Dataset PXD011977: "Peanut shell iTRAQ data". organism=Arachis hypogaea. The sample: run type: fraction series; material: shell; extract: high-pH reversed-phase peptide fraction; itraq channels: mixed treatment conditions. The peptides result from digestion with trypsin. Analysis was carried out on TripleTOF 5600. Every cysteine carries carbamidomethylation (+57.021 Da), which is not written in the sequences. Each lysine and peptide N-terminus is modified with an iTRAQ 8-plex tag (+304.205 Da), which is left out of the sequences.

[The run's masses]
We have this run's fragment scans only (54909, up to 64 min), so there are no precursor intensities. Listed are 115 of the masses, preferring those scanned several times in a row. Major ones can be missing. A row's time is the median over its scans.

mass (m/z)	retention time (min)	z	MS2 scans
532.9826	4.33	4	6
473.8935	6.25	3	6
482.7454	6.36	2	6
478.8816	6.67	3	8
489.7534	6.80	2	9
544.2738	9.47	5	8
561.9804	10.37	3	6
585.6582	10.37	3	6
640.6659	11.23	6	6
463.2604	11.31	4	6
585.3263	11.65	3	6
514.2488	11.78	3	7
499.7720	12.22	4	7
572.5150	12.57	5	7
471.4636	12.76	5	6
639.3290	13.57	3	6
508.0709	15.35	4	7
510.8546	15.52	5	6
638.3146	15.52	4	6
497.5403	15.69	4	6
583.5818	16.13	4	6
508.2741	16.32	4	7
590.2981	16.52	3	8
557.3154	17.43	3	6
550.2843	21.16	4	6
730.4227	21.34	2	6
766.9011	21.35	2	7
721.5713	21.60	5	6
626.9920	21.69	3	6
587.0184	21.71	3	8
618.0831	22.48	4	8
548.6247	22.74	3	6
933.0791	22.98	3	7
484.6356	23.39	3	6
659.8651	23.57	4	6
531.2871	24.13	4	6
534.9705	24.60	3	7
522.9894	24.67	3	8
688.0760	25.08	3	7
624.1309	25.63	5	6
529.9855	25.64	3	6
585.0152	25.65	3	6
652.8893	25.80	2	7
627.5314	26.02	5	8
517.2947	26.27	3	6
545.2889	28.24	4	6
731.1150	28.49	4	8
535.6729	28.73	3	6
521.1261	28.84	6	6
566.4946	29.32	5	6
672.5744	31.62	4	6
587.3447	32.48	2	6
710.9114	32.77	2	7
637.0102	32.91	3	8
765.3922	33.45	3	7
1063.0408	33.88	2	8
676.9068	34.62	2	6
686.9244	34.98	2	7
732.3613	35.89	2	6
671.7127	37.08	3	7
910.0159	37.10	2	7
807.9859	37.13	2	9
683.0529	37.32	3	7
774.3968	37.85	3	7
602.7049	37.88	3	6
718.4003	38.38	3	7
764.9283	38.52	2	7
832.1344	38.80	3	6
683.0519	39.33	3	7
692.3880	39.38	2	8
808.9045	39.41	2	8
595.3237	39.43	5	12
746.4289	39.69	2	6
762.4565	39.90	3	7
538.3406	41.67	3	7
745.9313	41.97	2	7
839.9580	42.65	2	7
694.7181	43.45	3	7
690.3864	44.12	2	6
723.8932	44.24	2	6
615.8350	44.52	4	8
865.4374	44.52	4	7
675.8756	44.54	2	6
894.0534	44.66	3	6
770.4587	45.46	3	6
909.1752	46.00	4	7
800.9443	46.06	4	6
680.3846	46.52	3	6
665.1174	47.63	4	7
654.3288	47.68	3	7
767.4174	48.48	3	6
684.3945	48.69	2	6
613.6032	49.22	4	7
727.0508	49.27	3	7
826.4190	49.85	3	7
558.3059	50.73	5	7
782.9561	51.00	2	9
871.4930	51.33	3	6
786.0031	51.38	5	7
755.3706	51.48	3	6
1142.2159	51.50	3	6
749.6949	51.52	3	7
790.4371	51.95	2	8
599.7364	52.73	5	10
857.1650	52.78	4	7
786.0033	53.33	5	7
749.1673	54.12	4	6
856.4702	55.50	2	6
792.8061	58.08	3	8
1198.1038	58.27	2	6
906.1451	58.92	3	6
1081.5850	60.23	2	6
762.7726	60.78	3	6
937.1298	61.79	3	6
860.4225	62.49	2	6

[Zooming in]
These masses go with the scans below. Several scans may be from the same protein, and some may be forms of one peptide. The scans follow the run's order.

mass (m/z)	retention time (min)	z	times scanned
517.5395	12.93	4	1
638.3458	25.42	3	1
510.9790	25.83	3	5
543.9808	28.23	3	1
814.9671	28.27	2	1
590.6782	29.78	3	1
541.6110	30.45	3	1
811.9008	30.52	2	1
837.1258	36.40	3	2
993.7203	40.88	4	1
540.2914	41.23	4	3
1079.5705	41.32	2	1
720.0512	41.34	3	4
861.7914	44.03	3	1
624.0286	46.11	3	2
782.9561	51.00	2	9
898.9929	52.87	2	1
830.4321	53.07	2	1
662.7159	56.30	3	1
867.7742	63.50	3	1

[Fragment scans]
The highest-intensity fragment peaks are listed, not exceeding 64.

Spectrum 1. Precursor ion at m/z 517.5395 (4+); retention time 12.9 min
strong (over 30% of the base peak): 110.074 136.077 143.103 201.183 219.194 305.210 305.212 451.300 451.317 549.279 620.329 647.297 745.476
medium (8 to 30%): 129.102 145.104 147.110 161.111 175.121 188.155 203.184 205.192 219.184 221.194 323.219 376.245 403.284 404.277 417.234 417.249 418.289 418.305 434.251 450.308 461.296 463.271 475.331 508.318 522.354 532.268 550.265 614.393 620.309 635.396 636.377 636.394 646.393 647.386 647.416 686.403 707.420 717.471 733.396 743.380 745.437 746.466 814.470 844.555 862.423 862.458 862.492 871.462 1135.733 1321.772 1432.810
Ranking:
1) IVKEENVDDIER: 0.90
Ion assignments: 647.297: y5 | 305.210: whole tag | 175.121: y1 | 418.289: b1 | 532.268: y4 | 417.249: y3 | 475.331: b3++ | 1321.772: b6

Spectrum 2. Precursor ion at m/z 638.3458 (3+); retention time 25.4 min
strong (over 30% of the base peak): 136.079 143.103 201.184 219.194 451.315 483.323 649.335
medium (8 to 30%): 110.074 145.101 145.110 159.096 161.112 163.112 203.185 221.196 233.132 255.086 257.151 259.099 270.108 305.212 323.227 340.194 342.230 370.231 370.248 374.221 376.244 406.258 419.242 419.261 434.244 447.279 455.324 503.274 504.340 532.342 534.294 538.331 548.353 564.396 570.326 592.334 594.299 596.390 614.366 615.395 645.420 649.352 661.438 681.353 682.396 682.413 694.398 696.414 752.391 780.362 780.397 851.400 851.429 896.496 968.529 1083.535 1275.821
Ranking:
1) ESAGMAFSTLYK: 0.90
Ion assignments: 451.315: y1 | 136.079: Y immonium | 851.429: b6 | 406.258: a1 | 649.352: b4 | 780.397: b5 | 503.274: b2-H2O | 592.334: b3

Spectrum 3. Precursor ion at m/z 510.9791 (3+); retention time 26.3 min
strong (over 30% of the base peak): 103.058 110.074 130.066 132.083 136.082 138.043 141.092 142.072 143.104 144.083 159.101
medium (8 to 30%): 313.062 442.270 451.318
Ranking: none found

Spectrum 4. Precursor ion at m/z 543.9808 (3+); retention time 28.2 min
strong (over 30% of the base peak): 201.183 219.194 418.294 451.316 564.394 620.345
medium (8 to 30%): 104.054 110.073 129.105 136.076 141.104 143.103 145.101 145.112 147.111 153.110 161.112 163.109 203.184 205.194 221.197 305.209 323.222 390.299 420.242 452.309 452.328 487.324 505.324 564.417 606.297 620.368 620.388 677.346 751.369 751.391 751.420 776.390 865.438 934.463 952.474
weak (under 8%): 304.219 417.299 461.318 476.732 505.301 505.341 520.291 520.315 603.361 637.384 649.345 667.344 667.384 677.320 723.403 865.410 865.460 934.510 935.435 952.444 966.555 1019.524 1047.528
Ranking:
1) ISDMNSLLK with an M+1 precursor: 0.99
Ion assignments: 620.345: b3 | 451.316: y1 | 564.394: y2 | 418.294: b1 | 305.209: whole tag | 934.463: b6-H2O | 952.474: b6 | 865.438: b5 | 390.299: a1 | 751.391: b4 | 487.324: b2-H2O | 505.324: b2 | 104.054: M immonium | 935.435: b6-NH3 | 505.301: y6++ | 1047.528: b7-H2O

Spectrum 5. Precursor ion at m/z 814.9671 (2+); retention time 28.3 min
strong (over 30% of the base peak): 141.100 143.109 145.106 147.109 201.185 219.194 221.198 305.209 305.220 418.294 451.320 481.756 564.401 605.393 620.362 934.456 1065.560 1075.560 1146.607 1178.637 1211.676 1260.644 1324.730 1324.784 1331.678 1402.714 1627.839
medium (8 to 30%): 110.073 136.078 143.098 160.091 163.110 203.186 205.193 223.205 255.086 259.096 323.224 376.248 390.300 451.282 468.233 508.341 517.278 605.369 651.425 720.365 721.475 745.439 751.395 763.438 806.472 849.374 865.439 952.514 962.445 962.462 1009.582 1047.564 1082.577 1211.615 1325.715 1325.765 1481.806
Ranking:
1) ISDMNSLLK: 0.99
Ion assignments: 451.320: y1 | 418.294: b1 | 1065.560: b7 | 1178.637: b8 | 1211.676: y8 | 620.362: b3 | 934.456: b6-H2O | 564.401: y2 | 865.439: b5 | 806.472: precursor-NH3++ | 390.300: a1 | 1047.564: b7-H2O | 751.395: b4 | 1009.582: y6

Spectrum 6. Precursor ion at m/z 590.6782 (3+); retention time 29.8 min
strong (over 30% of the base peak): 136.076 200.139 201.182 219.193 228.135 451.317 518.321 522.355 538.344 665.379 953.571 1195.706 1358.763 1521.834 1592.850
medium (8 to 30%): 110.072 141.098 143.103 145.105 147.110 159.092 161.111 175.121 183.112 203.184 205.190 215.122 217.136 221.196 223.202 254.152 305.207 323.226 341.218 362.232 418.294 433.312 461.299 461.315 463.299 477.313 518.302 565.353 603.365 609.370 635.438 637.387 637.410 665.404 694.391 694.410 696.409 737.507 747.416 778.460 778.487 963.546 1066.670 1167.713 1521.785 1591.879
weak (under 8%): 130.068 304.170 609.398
Ranking:
1) GVGFIANLENK: 0.99
Ion assignments: 451.317: y1 | 518.321: b3 | 665.404: b4 | 362.232: b1 | 565.353: y2 | 461.299: b2 | 778.487: b5 | 963.546: b7 | 433.312: a2 | 694.410: y3

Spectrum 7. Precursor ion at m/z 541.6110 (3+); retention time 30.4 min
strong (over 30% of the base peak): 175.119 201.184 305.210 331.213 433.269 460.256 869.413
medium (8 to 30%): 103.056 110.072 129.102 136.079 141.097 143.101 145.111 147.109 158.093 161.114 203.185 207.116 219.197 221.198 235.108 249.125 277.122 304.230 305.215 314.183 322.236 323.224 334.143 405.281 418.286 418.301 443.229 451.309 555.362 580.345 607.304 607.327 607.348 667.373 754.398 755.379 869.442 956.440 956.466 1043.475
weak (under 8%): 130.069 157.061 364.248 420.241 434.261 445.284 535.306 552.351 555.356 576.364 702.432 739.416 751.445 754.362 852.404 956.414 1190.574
Ranking:
1) QFSSDFFEGVR: 0.90
Ion assignments: 433.269: b1 | 460.256: y4 | 869.413: y7 | 331.213: y3 | 175.119: y1 | 158.093: y1-NH3 | 607.327: y5 | 754.398: b4 | 869.442: b5 | 580.345: b2 | 305.215: whole tag | 235.108: int FS | 1043.475: y9 | 314.183: y3-NH3 | 405.281: a1 | 667.373: b3 | 956.440: y8 | 443.229: y4-NH3 | 552.351: a2 | 852.404: b5-NH3

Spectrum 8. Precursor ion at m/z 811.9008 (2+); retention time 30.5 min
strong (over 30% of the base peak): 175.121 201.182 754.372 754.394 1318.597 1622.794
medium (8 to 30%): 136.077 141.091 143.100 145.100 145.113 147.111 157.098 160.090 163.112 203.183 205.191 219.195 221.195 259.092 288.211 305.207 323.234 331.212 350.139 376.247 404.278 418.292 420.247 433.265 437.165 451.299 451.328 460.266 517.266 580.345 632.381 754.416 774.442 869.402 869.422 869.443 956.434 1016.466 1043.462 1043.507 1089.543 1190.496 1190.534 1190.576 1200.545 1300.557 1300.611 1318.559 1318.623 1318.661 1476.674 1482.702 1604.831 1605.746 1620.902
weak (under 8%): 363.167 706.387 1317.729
The same neutral mass as scan 7, in a different charge state and at about the same time. Recurring here: that scan's b1, b4, b5, y1, y7, y8 and y9.
Ranking:
1) QFSSDFFEGVR: 0.99
Ion assignments: 1622.794: precursor | 754.372: y6 | 175.121: y1 | 754.394: b4 | 433.265: b1 | 1043.462: y9 | 1190.534: y10 | 305.207: whole tag | 869.422: b5 | 869.402: y7 | 956.434: y8

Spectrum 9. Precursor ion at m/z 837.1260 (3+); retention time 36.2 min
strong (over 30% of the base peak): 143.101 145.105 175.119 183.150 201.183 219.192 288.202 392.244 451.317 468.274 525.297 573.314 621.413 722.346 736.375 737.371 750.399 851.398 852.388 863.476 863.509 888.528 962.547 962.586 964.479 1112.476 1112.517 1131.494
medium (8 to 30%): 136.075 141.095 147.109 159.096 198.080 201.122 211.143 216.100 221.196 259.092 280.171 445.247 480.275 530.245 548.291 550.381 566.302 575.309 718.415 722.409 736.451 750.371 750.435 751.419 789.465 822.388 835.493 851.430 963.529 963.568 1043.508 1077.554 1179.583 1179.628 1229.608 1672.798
Ranking:
1) YGPQIVPISQAEWDAVK: 0.99
Ion assignments: 451.317: y1 | 468.274: b1 | 750.399: b4 | 962.547: b6 | 525.297: b2 | 863.509: b5 | 621.413: y3 | 136.075: Y immonium | 550.381: y2 | 736.451: y4 | 835.493: a5 | 722.409: a4

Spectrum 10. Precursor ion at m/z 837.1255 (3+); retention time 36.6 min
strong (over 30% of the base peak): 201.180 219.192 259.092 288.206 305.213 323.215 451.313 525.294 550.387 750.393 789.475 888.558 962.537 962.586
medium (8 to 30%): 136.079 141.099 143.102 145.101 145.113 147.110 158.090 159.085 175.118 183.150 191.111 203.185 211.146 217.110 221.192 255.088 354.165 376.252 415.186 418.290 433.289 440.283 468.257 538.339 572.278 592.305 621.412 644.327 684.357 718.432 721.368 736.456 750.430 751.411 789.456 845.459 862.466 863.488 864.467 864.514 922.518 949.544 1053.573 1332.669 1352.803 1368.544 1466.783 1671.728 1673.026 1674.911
The same precursor as scan 9 and at about the same time. Recurring here: that scan's b2, b4, b6, y1, y2, y3 and y4.
Ranking:
1) YGPQIVPISQAEWDAVK: 0.90
Ion assignments: 451.313: y1 | 962.537: b6 | 750.393: b4 | 525.294: b2 | 305.213: whole tag | 550.387: y2 | 718.432: y4-H2O | 863.488: b5 | 621.412: y3 | 736.456: y4 | 922.518: y5 | 440.283: a1

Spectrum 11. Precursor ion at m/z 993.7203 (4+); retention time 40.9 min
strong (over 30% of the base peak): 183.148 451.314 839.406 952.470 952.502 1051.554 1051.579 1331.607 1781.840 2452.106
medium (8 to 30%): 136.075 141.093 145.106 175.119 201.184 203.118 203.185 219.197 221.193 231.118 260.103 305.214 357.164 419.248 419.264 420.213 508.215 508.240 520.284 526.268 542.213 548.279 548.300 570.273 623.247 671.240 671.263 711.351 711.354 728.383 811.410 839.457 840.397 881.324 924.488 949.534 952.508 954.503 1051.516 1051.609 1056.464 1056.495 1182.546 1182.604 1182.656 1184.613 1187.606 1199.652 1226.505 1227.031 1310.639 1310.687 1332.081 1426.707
Ranking:
1) NEYQIVMQPIPEDAEEPEEKIEEDMSDR: 0.99
Ion assignments: 839.406: b4 | 952.502: b5 | 2452.106: y18 | 1051.579: b6 | 1781.840: y12 | 1331.607: y20++ | 508.215: y4 | 548.300: b2 | 260.103: int MQ | 175.119: y1 | 1310.687: b8 | 881.324: y7 | 1426.707: y9 | 623.247: y5 | 136.075: Y immonium | 711.354: b3 | 419.248: b1 | 1182.604: b7

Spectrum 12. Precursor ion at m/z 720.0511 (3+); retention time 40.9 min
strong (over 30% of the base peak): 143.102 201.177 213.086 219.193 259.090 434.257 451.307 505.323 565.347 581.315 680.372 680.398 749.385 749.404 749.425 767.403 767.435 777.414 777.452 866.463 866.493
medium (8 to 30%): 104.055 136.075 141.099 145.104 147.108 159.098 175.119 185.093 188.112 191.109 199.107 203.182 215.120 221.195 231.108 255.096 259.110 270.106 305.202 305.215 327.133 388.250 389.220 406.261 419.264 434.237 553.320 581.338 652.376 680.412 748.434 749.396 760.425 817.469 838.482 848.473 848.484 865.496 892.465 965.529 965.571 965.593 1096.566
Ranking:
1) EFVSVVMGIDPDNK: 0.99
Ion assignments: 866.493: b5 | 434.257: b1 | 581.315: b2 | 749.404: b4-H2O | 777.452: y4 | 680.398: b3 | 767.435: b4 | 848.484: b5-H2O | 892.465: y5 | 965.571: b6 | 305.215: whole tag | 406.261: a1 | 104.055: M immonium | 327.133: int PDN | 389.220: y4++ | 760.425: y4-NH3 | 553.320: a2

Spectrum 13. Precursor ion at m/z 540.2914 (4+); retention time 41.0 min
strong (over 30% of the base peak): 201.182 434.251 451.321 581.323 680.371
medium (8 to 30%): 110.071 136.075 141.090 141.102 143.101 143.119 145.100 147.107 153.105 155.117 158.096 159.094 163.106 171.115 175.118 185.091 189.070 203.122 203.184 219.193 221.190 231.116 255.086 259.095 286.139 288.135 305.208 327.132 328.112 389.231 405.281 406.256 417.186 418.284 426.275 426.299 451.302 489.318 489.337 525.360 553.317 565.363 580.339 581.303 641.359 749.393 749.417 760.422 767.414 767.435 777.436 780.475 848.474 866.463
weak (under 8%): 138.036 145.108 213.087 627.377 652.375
Same neutral mass as scan 12, in a different charge state and at about the same time. Recurring here: that scan's b1, b2 and y4.
Ranking:
1) EFVSVVMGIDPDNK: 0.90
Ion assignments: 434.251: b1 | 451.321: y1 | 581.323: b2 | 777.436: y4 | 749.417: b4-H2O | 565.363: y2 | 767.414: b4 | 288.135: int VMG | 327.132: int PDN | 848.474: b5-H2O | 328.112: int DPD | 389.231: y4++ | 760.422: y4-NH3 | 286.139: int GID | 406.256: a1

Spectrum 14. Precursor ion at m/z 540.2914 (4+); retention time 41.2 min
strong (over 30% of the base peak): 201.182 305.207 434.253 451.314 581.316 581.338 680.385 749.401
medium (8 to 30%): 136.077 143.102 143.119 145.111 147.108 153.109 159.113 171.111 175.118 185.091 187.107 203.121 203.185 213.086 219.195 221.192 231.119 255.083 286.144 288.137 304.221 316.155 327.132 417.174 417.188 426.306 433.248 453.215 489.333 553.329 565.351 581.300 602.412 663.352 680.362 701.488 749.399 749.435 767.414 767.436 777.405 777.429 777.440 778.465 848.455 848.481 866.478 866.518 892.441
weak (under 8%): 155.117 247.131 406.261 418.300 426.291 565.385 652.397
Same precursor as scan 13 and at about the same time. The peaks in common include that scan's b1, b2, b4, y1, y2 and y4.
Ranking:
1) EFVSVVMGIDPDNK: 0.99
Ion assignments: 434.253: b1 | 749.401: b4-H2O | 581.316: b2 | 451.314: y1 | 680.385: b3 | 305.207: whole tag | 565.351: y2 | 777.440: y4 | 767.414: b4 | 553.329: a2 | 866.478: b5 | 848.481: b5-H2O | 892.441: y5 | 288.137: int VMG | 417.174: int MGID | 663.352: y3-NH3 | 406.261: a1 | 652.397: a3

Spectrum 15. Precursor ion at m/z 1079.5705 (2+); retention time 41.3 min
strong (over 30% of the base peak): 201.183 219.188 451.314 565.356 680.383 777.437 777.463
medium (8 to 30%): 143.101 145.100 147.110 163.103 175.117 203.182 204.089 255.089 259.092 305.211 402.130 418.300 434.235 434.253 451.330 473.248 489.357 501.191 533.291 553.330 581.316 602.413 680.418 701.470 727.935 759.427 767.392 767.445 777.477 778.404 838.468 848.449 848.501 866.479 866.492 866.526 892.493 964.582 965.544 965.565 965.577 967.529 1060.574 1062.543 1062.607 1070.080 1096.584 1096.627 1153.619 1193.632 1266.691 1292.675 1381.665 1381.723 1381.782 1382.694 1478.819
The same neutral mass as scan 12, at another charge and at about the same time. Recurring here: that scan's b1, b2, b3, b5, b6 and y4.
Ranking:
1) EFVSVVMGIDPDNK: 0.99
Ion assignments: 777.437: y4 | 680.383: b3 | 565.356: y2 | 451.314: y1 | 1096.584: b7 | 581.316: b2 | 1381.723: b10 | 434.253: b1 | 965.565: b6 | 866.492: b5 | 305.211: whole tag | 1266.691: b9 | 553.330: a2 | 1292.675: y9 | 1153.619: b8 | 1193.632: y8 | 759.427: y4-H2O

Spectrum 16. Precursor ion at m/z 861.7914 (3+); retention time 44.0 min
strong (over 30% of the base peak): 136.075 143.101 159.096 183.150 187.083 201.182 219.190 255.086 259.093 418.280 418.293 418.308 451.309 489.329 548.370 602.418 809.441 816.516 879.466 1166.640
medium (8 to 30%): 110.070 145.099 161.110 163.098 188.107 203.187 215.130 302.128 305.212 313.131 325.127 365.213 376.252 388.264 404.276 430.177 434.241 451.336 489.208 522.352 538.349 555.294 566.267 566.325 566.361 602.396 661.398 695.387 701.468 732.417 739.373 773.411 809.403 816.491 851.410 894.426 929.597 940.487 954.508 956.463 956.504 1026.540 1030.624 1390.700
Ranking:
1) LAIVDLTSGDQPLFNEDK: 0.90
Ion assignments: 816.516: b5 | 489.329: b2 | 418.293: b1 | 602.418: b3 | 809.441: y4 | 1166.640: y7 | 305.212: whole tag | 929.597: b6 | 956.504: y5 | 695.387: y3

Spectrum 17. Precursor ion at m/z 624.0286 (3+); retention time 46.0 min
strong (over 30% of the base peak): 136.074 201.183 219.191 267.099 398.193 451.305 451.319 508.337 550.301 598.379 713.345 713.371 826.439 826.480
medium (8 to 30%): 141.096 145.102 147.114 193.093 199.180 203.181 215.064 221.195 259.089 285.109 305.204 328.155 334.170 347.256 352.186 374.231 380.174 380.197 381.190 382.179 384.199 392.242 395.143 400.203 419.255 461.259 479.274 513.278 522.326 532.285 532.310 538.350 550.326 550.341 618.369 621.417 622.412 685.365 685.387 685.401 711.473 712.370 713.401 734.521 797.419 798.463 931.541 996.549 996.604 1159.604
Ranking:
1) SSAYLIGYLFK: 0.99
Ion assignments: 713.371: b4 | 136.074: Y immonium | 550.301: b3 | 598.379: y2 | 826.439: b5 | 451.319: y1 | 996.549: b7 | 479.274: b2 | 392.242: b1 | 618.369: precursor-NH3+++ | 798.463: a5 | 711.473: y3 | 522.326: a3 | 532.310: b3-H2O | 461.259: b2-H2O | 931.541: y5 | 1159.604: b8

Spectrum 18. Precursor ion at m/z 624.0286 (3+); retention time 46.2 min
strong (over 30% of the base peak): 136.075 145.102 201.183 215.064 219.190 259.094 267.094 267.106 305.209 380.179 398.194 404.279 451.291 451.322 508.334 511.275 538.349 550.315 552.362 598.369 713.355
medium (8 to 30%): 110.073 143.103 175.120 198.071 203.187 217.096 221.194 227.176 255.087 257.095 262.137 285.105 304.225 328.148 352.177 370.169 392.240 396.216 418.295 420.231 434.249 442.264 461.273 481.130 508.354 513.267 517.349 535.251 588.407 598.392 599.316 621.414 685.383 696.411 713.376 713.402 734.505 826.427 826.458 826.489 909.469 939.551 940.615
Same precursor as scan 17 and at about the same time. Shared peaks include that scan's b1, b3, b4, y1 and y2.
Ranking:
1) SSAYLIGYLFK: 0.99
Ion assignments: 136.075: Y immonium | 451.322: y1 | 550.315: b3 | 826.458: b5 | 685.383: a4 | 392.240: b1 | 939.551: b6 | 696.411: y9++ | 598.392: y2 | 713.376: b4 | 461.273: b2-H2O

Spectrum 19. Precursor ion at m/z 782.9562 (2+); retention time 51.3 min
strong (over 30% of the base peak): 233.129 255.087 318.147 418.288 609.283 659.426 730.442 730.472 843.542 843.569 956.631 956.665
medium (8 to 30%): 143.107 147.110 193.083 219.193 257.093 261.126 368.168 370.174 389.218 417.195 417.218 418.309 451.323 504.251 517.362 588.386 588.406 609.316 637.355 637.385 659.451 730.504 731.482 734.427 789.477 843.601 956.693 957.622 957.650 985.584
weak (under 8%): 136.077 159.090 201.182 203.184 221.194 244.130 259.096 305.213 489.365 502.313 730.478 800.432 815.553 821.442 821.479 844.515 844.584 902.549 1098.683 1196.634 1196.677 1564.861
Ranking:
1) IVAAALLPYGVSS: 0.99
Ion assignments: 956.631: b7 | 318.147: int PYG | 843.569: b6 | 609.283: y6 | 517.362: b2 | 417.218: int PYGV | 659.451: b4 | 588.406: b3 | 193.083: y2 | 504.251: int PYGVS | 730.478: b5 | 136.077: Y immonium | 244.130: int GVS | 305.213: whole tag | 489.365: a2

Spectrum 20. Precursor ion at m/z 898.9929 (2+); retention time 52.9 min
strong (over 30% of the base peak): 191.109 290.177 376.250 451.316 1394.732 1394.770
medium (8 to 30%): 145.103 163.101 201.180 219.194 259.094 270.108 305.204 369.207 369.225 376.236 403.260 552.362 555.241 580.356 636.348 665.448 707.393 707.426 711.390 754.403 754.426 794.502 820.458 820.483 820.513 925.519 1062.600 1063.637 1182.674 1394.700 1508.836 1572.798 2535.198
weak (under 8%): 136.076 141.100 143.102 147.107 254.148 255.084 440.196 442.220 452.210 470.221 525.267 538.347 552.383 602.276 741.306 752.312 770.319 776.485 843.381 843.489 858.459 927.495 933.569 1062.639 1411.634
Ranking: no peptide assigned

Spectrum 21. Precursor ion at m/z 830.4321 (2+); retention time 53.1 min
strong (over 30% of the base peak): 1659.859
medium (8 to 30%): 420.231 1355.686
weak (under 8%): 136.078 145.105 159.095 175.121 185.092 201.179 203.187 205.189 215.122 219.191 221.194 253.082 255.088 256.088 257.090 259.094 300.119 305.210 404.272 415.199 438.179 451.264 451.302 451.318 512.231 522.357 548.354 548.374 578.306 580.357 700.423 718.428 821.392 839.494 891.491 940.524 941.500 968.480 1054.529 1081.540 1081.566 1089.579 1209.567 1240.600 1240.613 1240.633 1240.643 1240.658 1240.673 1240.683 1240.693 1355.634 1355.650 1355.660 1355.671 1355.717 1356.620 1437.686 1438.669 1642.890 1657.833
Ranking:
1) DWNTFLQYLR: 0.90
Ion assignments: 420.231: b1 | 175.121: y1 | 1240.643: y9 | 136.078: Y immonium | 968.480: b5 | 839.494: y6 | 1355.660: b8-NH3 | 1081.566: b6 | 451.264: y3 | 940.524: y7

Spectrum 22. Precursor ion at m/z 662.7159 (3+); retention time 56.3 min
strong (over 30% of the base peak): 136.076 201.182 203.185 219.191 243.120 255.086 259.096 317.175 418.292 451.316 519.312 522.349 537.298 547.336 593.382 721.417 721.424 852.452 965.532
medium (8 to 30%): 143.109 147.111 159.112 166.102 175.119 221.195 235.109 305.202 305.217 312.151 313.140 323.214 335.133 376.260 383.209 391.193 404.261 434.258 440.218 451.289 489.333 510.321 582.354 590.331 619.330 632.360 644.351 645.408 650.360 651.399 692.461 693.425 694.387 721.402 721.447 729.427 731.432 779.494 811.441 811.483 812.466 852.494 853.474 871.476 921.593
Ranking:
1) MTIAMLLESVAAK: 0.99
Ion assignments: 451.316: y1 | 721.424: b4 | 852.452: b5 | 965.532: b6 | 522.349: y2 | 593.382: y3 | 537.298: b2 | 693.425: a4 | 632.360: b3-H2O | 779.494: y5 | 692.461: y4

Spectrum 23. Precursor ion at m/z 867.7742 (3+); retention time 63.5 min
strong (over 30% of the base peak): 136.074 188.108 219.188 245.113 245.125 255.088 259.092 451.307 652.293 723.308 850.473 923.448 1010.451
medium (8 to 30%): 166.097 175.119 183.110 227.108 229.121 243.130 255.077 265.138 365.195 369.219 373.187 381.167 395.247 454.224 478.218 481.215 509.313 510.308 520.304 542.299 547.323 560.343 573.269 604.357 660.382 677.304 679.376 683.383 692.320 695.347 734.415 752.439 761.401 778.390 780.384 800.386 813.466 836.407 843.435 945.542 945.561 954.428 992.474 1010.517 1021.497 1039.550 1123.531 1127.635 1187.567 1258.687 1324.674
Ranking:
1) EIM(+15.99)PILMDTLISSLASSSSER with an M+1 precursor: 0.20
2) EIMPILM(+15.99)DTLISSLASSSSER with an M+1 precursor: 0.15
The peaks do not settle the modification site.
Ion assignments (top candidate): 652.293: y6 | 923.448: y9 | 175.119: y1 | 836.407: y8 | 992.474: y10-H2O | 478.218: y4 | 373.187: y3-H2O

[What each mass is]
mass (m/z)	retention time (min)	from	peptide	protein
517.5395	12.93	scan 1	IVKEENVDDIER	glutamate synthase (ferredoxin) (A0A444YHX7)
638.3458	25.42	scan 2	ESAGMAFSTLYK	TOG domain-containing protein (A0A445CP60)
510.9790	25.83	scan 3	unknown	-
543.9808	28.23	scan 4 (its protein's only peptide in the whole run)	ISDMNSLLK with an M+1 precursor	Chaperonin CPN60-like 2 (A0A444XD96) (rests on one peptide)
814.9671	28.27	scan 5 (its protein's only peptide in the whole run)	ISDMNSLLK	Chaperonin CPN60-like 2 (A0A444XD96) (rests on one peptide)
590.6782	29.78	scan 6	GVGFIANLENK	glutamate synthase (ferredoxin) (A0A444YHX7)
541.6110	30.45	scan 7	QFSSDFFEGVR	3-hydroxyisobutyryl-CoA hydrolase (A0A445CWR9)
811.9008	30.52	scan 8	QFSSDFFEGVR	3-hydroxyisobutyryl-CoA hydrolase (A0A445CWR9)
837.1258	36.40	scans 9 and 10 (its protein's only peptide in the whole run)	YGPQIVPISQAEWDAVK	ATP-dependent DNA helicase 2 subunit KU80 (A0A445E9Q4) (rests on one peptide)
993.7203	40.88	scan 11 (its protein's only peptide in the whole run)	NEYQIVMQPIPEDAEEPEEKIEEDMSDR	Cell division cycle 5-like protein (A0A445EDG4) (rests on one peptide)
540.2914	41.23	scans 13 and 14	EFVSVVMGIDPDNK	Asparagine synthetase [glutamine-hydrolyzing] (A0A445AMV9)
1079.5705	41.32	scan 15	EFVSVVMGIDPDNK	Asparagine synthetase [glutamine-hydrolyzing] (A0A445AMV9)
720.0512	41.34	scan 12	EFVSVVMGIDPDNK	Asparagine synthetase [glutamine-hydrolyzing] (A0A445AMV9)
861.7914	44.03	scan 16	LAIVDLTSGDQPLFNEDK	Asparagine synthetase [glutamine-hydrolyzing] (A0A445AMV9)
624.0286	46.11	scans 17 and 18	SSAYLIGYLFK	TOG domain-containing protein (A0A445CP60)
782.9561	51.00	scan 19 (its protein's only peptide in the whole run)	IVAAALLPYGVSS	NADH dehydrogenase [ubiquinone] 1 alpha subcomplex assembly factor 3 (A0A444XEE8) (rests on one peptide)
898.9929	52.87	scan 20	unknown	-
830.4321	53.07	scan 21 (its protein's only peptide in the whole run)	DWNTFLQYLR	ALOG domain-containing protein (A0A445EVU2) (rests on one peptide)
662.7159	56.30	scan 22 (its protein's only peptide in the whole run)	MTIAMLLESVAAK	DNA-directed RNA polymerase subunit beta (A0A444XZA3) (rests on one peptide)
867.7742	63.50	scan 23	EIM(+15.99)PILMDTLISSLASSSSER with an M+1 precursor (only a guess)	TOG domain-containing protein (A0A445CP60), if the peptide is right

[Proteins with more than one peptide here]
- Scans 1 and 6: 2 peptides of glutamate synthase (ferredoxin) (Ahy_B06g080360, A0A444YHX7). These scans cover residues 110-120 and 243-254 of its 1661 residues.
- Scans 2, 17 and 18: 2 peptides of TOG domain-containing protein (Ahy_A06g027591, A0A445CP60). These scans cover residues 2016-2027 and 2164-2174 of its 2713 residues. Scan 23 may belong here too.
- Scans 12, 13, 14, 15 and 16: 2 peptides of Asparagine synthetase [glutamine-hydrolyzing] (Ahy_B01g051735, A0A445AMV9). These scans cover residues 29-46 and 380-393 of its 564 residues.